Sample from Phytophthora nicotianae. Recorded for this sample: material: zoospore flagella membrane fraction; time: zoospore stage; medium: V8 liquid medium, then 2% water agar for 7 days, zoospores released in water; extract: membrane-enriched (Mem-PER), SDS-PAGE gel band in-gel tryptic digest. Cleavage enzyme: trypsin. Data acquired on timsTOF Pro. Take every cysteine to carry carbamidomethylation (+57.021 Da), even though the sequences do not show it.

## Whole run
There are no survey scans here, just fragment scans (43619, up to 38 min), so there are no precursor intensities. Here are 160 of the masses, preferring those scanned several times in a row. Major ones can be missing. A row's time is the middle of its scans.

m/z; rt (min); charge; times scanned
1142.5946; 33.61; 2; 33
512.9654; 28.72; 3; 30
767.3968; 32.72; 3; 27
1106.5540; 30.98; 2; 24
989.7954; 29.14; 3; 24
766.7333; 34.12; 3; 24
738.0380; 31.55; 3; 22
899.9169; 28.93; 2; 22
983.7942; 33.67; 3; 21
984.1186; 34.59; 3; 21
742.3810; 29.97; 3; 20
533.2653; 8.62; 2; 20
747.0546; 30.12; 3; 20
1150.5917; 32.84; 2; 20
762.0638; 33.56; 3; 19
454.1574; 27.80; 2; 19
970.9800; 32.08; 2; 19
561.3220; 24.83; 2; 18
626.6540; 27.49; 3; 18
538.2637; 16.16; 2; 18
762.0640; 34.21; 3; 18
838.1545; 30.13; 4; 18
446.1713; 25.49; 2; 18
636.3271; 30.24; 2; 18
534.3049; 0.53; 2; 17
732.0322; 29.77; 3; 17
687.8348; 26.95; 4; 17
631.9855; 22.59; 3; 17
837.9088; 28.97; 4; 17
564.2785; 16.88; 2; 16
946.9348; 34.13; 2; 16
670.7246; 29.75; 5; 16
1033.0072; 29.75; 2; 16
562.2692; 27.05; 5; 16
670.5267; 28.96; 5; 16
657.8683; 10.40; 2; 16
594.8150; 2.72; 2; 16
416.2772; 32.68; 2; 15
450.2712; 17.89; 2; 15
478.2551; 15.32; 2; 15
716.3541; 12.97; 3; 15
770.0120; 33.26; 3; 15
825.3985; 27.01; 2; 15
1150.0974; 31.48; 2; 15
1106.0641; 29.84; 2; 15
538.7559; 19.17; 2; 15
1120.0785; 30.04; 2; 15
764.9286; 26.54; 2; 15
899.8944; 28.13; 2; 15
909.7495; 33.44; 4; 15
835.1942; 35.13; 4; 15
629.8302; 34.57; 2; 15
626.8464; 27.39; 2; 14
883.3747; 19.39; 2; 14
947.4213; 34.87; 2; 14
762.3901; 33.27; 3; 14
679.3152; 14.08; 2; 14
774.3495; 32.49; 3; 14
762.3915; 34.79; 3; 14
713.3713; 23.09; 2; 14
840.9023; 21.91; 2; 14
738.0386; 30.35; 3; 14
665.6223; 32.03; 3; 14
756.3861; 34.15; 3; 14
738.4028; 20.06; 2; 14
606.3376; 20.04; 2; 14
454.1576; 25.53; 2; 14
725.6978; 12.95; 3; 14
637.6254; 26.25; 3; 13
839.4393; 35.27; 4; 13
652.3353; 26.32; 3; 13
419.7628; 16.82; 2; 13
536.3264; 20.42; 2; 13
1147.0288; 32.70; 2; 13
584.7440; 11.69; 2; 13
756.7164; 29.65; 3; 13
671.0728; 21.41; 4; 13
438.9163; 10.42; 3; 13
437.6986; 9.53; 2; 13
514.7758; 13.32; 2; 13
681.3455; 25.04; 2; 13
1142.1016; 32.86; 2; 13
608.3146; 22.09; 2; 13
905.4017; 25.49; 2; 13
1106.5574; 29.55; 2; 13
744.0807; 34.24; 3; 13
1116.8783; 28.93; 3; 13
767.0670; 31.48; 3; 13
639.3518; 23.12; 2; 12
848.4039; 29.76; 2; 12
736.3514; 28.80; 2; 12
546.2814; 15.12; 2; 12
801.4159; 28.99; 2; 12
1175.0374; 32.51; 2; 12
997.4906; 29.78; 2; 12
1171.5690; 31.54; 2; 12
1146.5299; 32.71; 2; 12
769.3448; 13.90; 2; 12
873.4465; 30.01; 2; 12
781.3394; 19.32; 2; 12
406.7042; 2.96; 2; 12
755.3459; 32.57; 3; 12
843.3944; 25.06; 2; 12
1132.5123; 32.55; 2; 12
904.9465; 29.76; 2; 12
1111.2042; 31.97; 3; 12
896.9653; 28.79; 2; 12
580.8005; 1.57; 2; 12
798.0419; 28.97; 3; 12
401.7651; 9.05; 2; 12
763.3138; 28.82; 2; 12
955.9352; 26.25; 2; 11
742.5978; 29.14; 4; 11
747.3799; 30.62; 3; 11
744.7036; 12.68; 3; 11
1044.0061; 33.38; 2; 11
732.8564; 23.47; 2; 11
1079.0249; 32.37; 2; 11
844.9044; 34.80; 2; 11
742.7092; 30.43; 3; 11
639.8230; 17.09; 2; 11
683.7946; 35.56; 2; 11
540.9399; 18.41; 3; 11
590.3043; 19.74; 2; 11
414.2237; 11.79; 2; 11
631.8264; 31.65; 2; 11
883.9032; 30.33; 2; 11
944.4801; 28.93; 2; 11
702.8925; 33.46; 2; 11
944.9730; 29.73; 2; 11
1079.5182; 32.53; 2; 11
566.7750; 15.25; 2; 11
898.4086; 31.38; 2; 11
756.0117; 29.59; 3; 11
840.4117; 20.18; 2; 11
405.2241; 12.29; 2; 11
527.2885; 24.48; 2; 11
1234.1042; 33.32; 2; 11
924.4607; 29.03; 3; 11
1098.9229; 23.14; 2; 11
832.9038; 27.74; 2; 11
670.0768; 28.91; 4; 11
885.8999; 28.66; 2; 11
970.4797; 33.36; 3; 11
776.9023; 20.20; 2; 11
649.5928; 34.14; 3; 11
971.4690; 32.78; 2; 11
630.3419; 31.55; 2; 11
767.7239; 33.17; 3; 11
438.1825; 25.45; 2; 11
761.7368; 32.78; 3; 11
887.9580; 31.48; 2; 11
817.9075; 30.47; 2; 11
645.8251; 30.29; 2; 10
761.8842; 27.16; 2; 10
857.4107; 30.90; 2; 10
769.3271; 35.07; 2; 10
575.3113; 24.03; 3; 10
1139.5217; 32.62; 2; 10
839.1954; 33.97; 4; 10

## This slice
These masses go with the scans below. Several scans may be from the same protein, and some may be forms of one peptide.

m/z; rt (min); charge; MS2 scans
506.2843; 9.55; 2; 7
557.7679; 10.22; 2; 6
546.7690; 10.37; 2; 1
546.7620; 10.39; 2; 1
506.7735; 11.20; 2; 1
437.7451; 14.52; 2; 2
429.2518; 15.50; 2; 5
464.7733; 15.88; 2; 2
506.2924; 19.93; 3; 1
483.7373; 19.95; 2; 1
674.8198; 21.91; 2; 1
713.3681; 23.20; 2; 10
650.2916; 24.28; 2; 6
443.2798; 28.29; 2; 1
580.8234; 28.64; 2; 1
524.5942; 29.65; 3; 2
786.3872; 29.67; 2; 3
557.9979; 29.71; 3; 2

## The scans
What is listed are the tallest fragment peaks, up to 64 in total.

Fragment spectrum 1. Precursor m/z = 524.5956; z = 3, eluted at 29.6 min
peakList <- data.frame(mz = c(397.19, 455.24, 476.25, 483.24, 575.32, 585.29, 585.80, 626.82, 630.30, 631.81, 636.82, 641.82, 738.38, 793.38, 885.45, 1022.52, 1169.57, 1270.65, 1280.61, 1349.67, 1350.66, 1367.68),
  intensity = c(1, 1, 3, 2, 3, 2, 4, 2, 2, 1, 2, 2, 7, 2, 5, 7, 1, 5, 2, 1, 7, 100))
Top candidate: GFPTFHFYVNQSK
Reliability: 99%
Interpreted peaks: 1367.68 [y11], 738.38 [y6], 1350.66 [y11-NH3], 885.45 [y7], 575.32 [y5], 476.25 [y4], 630.30 [internal PTFHF], 585.29 [y9 2+], 1169.57 [y9], 1349.67 [y11-H2O]

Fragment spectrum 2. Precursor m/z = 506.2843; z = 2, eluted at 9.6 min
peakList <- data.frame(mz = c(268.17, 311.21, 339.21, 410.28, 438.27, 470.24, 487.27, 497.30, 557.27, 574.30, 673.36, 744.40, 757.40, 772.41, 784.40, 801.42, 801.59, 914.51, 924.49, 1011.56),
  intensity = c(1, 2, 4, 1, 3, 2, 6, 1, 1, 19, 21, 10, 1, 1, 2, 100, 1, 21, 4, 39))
Top candidate: PIGAVSPTNR
Reliability: 99%
Interpreted peaks: 801.42 [y8], 1011.56 [precursor], 914.51 [y9], 673.36 [y6], 574.30 [y5], 744.40 [y7], 487.27 [y4], 339.21 [b4], 438.27 [b5], 311.21 [a4], 784.40 [y8-NH3], 557.27 [y5-NH3], 410.28 [a5]

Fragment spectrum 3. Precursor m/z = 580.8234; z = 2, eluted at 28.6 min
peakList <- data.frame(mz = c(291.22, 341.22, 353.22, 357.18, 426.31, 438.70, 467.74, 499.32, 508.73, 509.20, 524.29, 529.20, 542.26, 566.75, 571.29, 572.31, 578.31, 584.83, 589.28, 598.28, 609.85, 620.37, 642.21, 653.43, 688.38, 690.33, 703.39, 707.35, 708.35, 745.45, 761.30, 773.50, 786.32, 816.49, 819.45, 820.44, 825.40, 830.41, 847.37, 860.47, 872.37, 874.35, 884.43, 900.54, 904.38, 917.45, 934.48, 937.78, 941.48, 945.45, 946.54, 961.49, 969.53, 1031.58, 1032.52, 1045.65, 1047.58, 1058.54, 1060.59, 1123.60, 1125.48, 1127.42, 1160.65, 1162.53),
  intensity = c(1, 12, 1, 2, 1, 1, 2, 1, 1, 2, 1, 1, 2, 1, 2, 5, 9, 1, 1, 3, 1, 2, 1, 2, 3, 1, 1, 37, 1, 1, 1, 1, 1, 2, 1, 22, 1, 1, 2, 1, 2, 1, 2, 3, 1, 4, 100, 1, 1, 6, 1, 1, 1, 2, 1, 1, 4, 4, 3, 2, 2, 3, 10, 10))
Top candidate: IINLENAAFR
Reliability: 99%
Interpreted peaks: 934.48 [y8], 707.35 [y6], 820.44 [y7], 341.22 [b3], 1160.65 [precursor], 578.31 [y5], 572.31 [precursor-NH3 2+], 917.45 [y8-NH3], 1047.58 [y9], 357.18 [internal NLE], 467.74 [y8 2+], 524.29 [y9 2+], 690.33 [y6-NH3]

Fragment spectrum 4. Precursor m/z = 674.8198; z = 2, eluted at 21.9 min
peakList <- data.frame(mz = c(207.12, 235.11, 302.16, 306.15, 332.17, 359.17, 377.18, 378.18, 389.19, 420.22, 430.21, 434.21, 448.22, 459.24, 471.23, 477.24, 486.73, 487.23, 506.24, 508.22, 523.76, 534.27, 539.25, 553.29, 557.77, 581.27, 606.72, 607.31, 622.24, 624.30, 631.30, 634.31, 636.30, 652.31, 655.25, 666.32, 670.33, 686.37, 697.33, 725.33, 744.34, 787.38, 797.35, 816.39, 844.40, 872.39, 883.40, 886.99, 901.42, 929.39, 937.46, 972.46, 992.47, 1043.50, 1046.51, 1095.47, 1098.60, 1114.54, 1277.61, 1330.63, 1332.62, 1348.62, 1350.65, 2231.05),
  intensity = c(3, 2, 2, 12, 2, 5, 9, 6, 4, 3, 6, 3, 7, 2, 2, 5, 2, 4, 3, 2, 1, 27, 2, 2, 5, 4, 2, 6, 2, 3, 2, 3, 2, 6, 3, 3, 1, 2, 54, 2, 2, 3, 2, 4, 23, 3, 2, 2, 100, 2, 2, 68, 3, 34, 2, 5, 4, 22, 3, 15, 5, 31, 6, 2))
Top candidate: SFAAAGFYGGGSTR
Reliability: 99%
Interpreted peaks: 901.42 [y9], 972.46 [y10], 697.33 [y7], 1043.50 [y11], 534.27 [y6], 844.40 [y8], 1114.54 [y12], 306.15 [b3], 377.18 [b4], 448.22 [b5], 652.31 [b7], 430.21 [b5-H2O], 359.17 [b4-H2O], 557.77 [y12 2+], 477.24 [y5], 487.23 [b6-H2O], 666.32 [precursor-NH3 2+], 207.12 [a2], 872.39 [b9], 420.22 [y4], 634.31 [b7-H2O], 486.73 [y10 2+], 459.24 [y5-H2O], 631.30 [y13 2+], 235.11 [b2], 883.40 [y9-H2O]

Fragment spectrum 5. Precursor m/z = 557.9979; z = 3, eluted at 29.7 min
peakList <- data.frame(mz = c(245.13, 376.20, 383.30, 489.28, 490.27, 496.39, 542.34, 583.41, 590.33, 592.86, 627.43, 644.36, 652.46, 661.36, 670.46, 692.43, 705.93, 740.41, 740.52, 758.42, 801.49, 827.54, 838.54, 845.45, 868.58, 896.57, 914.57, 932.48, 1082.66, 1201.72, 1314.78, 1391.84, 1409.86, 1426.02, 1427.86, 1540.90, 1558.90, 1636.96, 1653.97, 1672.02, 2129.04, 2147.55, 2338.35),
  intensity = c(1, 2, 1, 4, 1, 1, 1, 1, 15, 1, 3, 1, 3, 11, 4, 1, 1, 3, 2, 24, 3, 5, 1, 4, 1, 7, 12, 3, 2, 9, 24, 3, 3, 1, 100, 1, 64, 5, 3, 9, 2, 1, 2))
Top candidate: unidentified

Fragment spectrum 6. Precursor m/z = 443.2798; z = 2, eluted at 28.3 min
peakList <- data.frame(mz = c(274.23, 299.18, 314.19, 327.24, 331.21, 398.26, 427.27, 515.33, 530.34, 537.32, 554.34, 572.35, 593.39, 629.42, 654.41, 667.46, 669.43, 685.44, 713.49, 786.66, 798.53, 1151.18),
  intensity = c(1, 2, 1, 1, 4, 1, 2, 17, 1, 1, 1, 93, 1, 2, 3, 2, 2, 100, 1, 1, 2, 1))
Top candidate: SLIGALGVR
Reliability: 99%
Interpreted peaks: 685.44 [y7], 572.35 [y6], 515.33 [y5], 331.21 [y3], 427.27 [y4-NH3], 798.53 [y8], 314.19 [y3-NH3]

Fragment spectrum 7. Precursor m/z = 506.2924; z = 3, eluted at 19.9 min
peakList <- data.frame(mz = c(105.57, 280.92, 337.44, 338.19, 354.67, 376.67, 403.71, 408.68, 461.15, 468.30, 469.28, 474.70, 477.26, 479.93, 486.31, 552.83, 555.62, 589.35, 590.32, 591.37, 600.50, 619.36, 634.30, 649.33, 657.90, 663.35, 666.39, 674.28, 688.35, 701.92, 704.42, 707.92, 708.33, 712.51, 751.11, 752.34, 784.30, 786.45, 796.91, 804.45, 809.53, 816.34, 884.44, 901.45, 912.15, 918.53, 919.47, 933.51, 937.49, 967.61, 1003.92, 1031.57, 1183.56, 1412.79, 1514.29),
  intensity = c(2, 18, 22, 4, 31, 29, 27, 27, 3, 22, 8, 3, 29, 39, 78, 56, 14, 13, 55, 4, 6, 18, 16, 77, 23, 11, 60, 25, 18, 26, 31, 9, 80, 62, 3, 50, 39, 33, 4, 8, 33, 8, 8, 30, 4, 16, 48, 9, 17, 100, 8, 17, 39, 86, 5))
Top candidate: NAVQHTGPILPITR
Reliability: 90%
Interpreted peaks: 967.61 [y9], 708.33 [b7], 486.31 [y4], 666.39 [y12 2+], 552.83 [y10 2+], 809.53 [y7], 354.67 [b7 2+], 901.45 [b9-NH3], 701.92 [y13 2+], 657.90 [y12-NH3 2+], 468.30 [y4-H2O], 1031.57 [b10], 634.30 [b6-NH3], 469.28 [y4-NH3]

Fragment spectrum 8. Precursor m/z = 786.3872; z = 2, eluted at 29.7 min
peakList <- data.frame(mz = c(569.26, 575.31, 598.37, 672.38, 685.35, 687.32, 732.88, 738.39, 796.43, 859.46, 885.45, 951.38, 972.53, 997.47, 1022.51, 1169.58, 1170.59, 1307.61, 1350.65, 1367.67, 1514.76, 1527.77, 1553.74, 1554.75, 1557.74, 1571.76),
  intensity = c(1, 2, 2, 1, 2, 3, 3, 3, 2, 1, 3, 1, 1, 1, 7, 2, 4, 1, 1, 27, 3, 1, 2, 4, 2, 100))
Same neutral mass as scan 1, in a different charge state and at about the same time. The peaks in common include that scan's y5, y6, y7, y9 and y11.
Top candidate: GFPTFHFYVNQSK
Reliability: 99%
Interpreted peaks: 1571.76 [precursor], 1367.67 [y11], 1022.51 [y8], 1514.76 [y12], 885.45 [y7], 687.32 [b6], 738.39 [y6], 1169.58 [y9], 575.31 [y5], 997.47 [b8], 1350.65 [y11-NH3]

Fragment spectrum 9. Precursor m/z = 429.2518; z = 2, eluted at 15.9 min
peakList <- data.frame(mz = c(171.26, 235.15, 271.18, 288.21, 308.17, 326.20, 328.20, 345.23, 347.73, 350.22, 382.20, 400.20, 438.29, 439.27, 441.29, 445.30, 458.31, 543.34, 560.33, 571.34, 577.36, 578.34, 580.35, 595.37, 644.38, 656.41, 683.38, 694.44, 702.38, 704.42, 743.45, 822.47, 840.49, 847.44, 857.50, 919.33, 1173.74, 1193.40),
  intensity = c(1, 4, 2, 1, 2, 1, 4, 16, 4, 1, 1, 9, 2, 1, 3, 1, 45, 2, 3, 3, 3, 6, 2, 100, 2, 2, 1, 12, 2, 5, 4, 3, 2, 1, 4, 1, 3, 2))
Top candidate: YVHLGLR
Reliability: 99%
Interpreted peaks: 595.37 [y5], 458.31 [y4], 345.23 [y3], 694.44 [y6], 400.20 [b3], 578.34 [y5-NH3], 347.73 [y6 2+], 328.20 [y3-NH3], 271.18 [y2-NH3], 350.22 [internal VHL], 288.21 [y2], 683.38 [b6]

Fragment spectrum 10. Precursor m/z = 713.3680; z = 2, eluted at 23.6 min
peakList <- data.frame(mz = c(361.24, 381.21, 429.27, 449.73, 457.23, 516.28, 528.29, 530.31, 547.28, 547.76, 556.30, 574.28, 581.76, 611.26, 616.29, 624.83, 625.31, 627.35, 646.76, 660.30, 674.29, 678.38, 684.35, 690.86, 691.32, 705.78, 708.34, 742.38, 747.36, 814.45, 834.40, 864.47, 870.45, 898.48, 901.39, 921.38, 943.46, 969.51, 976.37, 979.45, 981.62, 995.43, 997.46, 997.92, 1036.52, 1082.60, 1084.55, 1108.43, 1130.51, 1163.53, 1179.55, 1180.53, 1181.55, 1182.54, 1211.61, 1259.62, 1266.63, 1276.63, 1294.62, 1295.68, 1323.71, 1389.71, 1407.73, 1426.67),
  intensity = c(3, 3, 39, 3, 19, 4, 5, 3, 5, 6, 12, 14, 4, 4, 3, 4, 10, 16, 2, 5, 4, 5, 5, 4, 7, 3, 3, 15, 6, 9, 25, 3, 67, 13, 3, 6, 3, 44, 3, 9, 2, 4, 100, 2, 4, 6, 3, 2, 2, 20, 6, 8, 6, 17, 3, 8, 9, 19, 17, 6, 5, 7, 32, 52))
Top candidate: VDELVGADPNQLR
Reliability: 99%
Interpreted peaks: 870.45 [y8], 969.51 [y9], 457.23 [b4], 627.35 [y5], 742.38 [y6], 556.30 [b5], 1082.60 [y10], 684.35 [b7], 530.31 [y4]

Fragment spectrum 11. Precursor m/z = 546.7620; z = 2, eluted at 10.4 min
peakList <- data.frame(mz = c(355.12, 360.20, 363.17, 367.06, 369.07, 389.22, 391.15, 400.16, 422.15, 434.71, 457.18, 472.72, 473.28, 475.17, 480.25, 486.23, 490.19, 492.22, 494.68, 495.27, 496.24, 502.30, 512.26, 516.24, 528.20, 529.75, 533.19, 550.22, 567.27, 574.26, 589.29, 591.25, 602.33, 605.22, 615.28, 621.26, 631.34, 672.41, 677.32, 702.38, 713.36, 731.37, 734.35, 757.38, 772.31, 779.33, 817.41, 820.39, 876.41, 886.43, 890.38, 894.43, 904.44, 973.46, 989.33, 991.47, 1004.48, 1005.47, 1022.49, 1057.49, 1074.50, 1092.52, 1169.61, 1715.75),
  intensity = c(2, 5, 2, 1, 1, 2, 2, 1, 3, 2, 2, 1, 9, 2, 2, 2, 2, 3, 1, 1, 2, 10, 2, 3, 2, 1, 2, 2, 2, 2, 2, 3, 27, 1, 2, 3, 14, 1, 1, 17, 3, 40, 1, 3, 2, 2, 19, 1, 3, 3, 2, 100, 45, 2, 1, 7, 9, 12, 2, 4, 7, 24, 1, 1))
Top candidate: TSSDAELVDR
Reliability: 99%
Interpreted peaks: 904.44 [y8], 1092.52 [precursor], 817.41 [y7], 702.38 [y6], 631.34 [y5], 502.30 [y4], 991.47 [y9], 886.43 [y8-H2O], 496.24 [y9 2+], 391.15 [b4], 389.22 [y3], 973.46 [y9-H2O]
Another precursor seems to contribute: AQYEEIANR (2+), giving 363.17 [b3], 473.28 [y4], 602.33 [y5], 731.37 [y6], 894.43 [y7], 1022.49 [y8]

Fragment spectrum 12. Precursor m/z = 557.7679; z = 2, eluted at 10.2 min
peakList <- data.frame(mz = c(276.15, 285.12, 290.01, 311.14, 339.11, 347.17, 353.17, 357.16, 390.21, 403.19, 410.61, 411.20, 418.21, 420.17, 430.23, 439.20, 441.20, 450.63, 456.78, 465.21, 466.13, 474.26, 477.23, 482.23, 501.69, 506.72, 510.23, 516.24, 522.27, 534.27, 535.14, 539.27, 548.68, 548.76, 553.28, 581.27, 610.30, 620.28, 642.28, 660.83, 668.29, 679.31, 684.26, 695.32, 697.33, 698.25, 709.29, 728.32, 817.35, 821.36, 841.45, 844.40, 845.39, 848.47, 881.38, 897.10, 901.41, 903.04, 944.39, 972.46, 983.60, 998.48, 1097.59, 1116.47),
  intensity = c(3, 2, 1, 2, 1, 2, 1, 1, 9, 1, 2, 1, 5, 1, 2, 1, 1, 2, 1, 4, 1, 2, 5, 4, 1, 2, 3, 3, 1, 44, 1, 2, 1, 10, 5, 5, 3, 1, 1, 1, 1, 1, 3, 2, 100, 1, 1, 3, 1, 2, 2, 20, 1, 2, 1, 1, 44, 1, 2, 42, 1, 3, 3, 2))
Compared with scan 4, the neutral mass is about 234.10 Da lighter. Recurring here: scan 4's y5, y6, y7, y8, y9 and y10. Moved by the same mass: scan 4's b7 to 418.21 (b5 here).
Top candidate: AAAGFYGGGSTR
Reliability: 99%
Interpreted peaks: 697.33 [y7], 901.41 [y9], 534.27 [y6], 972.46 [y10], 844.40 [y8], 548.76 [precursor-H2O 2+], 390.21 [a5], 418.21 [b5], 477.23 [y5], 581.27 [b6], 553.28 [a6], 695.32 [b8], 821.36 [b10-H2O], 347.17 [internal AAGF], 311.14 [internal FY], 679.31 [y7-H2O], 403.19 [y4-NH3], 620.28 [b7-H2O]

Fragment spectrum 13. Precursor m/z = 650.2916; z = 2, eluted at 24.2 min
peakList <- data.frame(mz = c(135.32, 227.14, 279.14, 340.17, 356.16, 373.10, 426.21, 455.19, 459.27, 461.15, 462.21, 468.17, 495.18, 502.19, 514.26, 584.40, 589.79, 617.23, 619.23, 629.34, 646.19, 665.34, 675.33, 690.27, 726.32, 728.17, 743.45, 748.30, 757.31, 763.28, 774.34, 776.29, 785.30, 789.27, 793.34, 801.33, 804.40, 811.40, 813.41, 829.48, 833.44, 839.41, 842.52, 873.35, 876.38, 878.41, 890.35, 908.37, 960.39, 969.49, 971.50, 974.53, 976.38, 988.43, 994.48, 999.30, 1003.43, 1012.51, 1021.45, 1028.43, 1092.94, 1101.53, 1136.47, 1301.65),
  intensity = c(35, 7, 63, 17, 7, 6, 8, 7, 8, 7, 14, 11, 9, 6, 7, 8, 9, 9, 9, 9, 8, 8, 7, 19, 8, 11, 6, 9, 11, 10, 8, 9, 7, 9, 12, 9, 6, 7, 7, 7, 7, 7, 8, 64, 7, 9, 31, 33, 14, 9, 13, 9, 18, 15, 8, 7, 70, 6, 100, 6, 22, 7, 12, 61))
Top candidate: unknown

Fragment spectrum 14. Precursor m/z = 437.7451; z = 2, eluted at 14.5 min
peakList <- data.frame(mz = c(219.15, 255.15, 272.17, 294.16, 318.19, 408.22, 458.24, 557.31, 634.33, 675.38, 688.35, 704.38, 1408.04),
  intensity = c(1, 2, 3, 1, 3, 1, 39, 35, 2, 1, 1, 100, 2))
Top candidate: AVFVGEPR
Reliability: 99%
Interpreted peaks: 704.38 [y6], 458.24 [y4], 557.31 [y5], 272.17 [y2], 318.19 [b3], 255.15 [y2-NH3]

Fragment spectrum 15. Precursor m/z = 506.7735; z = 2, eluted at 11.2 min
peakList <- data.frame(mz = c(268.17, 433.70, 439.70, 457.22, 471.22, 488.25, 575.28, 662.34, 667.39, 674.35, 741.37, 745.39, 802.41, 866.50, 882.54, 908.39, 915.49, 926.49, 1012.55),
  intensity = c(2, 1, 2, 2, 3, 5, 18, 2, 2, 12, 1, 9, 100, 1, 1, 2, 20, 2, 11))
Against scan 2, the neutral mass is about 0.98 Da heavier. Moved by the same mass: scan 2's y4 to 488.25, y5 to 575.28, y6 to 674.35, y7 to 745.39, y8 to 802.41.
Top candidate: PIGAVSPTN[+0.9840]R
Reliability: 95%
Interpreted peaks: 802.41 [y8], 915.49 [y9], 575.28 [y5], 674.35 [y6], 1012.55 [precursor], 745.39 [y7], 488.25 [y4], 471.22 [y4-NH3]

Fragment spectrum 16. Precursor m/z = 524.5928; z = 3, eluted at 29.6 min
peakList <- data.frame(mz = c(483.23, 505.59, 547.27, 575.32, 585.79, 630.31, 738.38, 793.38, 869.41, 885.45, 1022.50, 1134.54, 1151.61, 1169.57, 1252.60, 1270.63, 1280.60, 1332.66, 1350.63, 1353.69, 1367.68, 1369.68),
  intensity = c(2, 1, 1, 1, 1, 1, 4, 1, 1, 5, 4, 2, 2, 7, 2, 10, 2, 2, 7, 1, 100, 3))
Same neutral mass as scan 8, in a different charge state and at about the same time. The peaks in common include scan 8's y5, y6, y7, y8, y9 and y11.
Top candidate: GFPTFHFYVNQSK
Reliability: 99%
Interpreted peaks: 1367.68 [y11], 1270.63 [y10], 1169.57 [y9], 1350.63 [y11-NH3], 885.45 [y7], 738.38 [y6], 1022.50 [y8], 1252.60 [y10-H2O], 630.31 [internal PTFHF], 505.59 [y12 3+], 575.32 [y5], 547.27 [internal HFYV]

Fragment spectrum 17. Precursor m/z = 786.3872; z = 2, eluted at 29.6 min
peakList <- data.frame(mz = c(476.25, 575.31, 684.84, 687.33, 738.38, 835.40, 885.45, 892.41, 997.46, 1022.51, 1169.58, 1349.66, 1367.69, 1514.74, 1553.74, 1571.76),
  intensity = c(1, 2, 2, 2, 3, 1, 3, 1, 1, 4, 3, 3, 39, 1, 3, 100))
Same precursor as scan 8 and at about the same time. Shared peaks include scan 8's b8, y5, y6, y7, y8, y9, y11 and y12.
Top candidate: GFPTFHFYVNQSK
Reliability: 99%
Interpreted peaks: 1571.76 [precursor], 1367.69 [y11], 1022.51 [y8], 1349.66 [y11-H2O], 885.45 [y7], 1169.58 [y9], 738.38 [y6], 687.33 [b6], 575.31 [y5], 476.25 [y4], 1514.74 [y12], 997.46 [b8]

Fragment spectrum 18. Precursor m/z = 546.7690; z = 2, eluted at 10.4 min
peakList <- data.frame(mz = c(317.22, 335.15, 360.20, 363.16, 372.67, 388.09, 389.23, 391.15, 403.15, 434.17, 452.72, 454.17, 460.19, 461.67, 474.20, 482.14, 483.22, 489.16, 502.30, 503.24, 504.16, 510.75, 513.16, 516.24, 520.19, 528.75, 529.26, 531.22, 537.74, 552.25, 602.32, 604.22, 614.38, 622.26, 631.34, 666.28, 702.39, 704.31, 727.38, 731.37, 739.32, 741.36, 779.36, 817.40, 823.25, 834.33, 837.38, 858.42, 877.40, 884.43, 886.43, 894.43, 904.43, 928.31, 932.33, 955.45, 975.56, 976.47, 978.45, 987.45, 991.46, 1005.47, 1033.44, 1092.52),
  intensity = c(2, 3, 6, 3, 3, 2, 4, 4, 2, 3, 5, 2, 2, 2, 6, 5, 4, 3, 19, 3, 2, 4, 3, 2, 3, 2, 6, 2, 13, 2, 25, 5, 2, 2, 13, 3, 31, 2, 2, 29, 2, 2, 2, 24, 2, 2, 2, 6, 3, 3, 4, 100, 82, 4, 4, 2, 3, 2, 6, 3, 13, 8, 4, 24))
The same precursor as scan 11 and at about the same time. The peaks in common include scan 11's b4, y4, y5, y6, y7, y8 and y9.
Top candidate: TSSDAELVDR
Reliability: 90%
Interpreted peaks: 904.43 [y8], 702.39 [y6], 1092.52 [precursor], 817.40 [y7], 502.30 [y4], 631.34 [y5], 991.46 [y9], 452.72 [y8 2+], 886.43 [y8-H2O], 391.15 [b4], 704.31 [b7], 403.15 [internal SDAE]

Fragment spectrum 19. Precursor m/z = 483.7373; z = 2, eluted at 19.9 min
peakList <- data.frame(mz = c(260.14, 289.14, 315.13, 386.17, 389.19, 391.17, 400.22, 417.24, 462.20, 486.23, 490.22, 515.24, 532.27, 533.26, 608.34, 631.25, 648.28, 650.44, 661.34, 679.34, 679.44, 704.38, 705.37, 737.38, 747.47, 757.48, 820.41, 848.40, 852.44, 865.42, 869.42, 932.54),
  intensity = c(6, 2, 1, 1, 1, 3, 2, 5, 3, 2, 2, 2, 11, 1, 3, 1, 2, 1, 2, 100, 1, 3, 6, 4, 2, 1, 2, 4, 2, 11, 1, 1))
Top candidate: TWFDQAAK
Reliability: 99%
Interpreted peaks: 679.34 [y6], 865.42 [y7], 532.27 [y5], 260.14 [a2], 417.24 [y4], 848.40 [y7-NH3], 462.20 [internal FDQA], 515.24 [y5-NH3], 400.22 [y4-NH3], 661.34 [y6-H2O]

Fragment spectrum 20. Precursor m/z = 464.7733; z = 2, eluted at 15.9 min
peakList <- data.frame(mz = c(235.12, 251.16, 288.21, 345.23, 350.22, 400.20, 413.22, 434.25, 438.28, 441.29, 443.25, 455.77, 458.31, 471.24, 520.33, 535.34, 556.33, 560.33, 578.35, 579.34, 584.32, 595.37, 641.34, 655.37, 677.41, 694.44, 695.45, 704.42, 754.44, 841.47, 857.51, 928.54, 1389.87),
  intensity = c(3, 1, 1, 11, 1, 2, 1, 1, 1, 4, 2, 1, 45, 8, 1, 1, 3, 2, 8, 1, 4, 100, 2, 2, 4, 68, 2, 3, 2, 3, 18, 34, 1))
Relative to scan 9, the neutral mass is about 71.04 Da heavier. Recurring here: scan 9's y2, y3, y4, y5 and y6. Shifted by that mass: scan 9's b3 to 471.24 (b4 here), b6 to 754.44 (b7 here).
Top candidate: AYVHLGLR
Reliability: 99%
Interpreted peaks: 595.37 [y5], 694.44 [y6], 458.31 [y4], 928.54 [precursor], 857.51 [y7], 345.23 [y3], 578.35 [y5-NH3], 471.24 [b4], 584.32 [b5], 441.29 [y4-NH3], 677.41 [y6-NH3], 556.33 [a5], 641.34 [b6], 754.44 [b7], 455.77 [precursor-H2O 2+], 288.21 [y2], 350.22 [internal VHL]

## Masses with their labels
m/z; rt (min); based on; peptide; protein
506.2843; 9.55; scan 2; PIGAVSPTNR; MARVEL domain-containing protein (W2JNU7)
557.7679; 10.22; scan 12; AAAGFYGGGSTR; MARVEL domain-containing protein (W2JNU7)
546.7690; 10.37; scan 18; TSSDAELVDR; 6,7-dimethyl-8-ribityllumazine synthase (W2FP97)
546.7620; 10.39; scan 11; TSSDAELVDR; 6,7-dimethyl-8-ribityllumazine synthase (W2FP97)
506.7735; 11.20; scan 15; PIGAVSPTN[+0.9840]R; MARVEL domain-containing protein (W2JNU7)
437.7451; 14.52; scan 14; AVFVGEPR; 6,7-dimethyl-8-ribityllumazine synthase (W2FP97)
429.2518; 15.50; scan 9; YVHLGLR; MARVEL domain-containing protein (W2JNU7)
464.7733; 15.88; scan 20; AYVHLGLR; MARVEL domain-containing protein (W2JNU7)
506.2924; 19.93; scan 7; NAVQHTGPILPITR; 60S ribosomal protein L13 (W2G991)
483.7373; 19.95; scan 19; TWFDQAAK; 60S ribosomal protein L13 (W2G991)
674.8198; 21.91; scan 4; SFAAAGFYGGGSTR; MARVEL domain-containing protein (W2JNU7)
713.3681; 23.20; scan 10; VDELVGADPNQLR; Thioredoxin domain-containing protein (W2NC05)
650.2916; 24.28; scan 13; no label; -
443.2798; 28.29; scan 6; SLIGALGVR; Thioredoxin domain-containing protein (W2NC05)
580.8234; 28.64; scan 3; IINLENAAFR; Thioredoxin domain-containing protein (W2NC05)
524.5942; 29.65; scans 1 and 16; GFPTFHFYVNQSK; Thioredoxin domain-containing protein (W2NC05)
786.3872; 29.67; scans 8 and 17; GFPTFHFYVNQSK; Thioredoxin domain-containing protein (W2NC05)
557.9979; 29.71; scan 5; no label; -

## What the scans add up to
- Scans 1, 3, 6, 8, 10, 16 and 17: 4 peptides of Thioredoxin domain-containing protein (L914_09667, W2NC05). These scans cover residues 91-125 and 463-472 of its 527 residues.
- Scans 2, 4, 9, 12, 15 and 20: 5 peptides of MARVEL domain-containing protein (L916_02271, W2JNU7). These scans cover residues 28-45 and 57-70 of its 211 residues.
- Scans 7 and 19: 2 peptides of 60S ribosomal protein L13 (AM587_10013272, W2G991). These scans cover residues 23-30 and 145-158 of its 205 residues.
- Scans 11, 14 and 18: 2 peptides of 6,7-dimethyl-8-ribityllumazine synthase (L914_20789, W2FP97). These scans cover residues 92-101 and 182-189 of its 220 residues.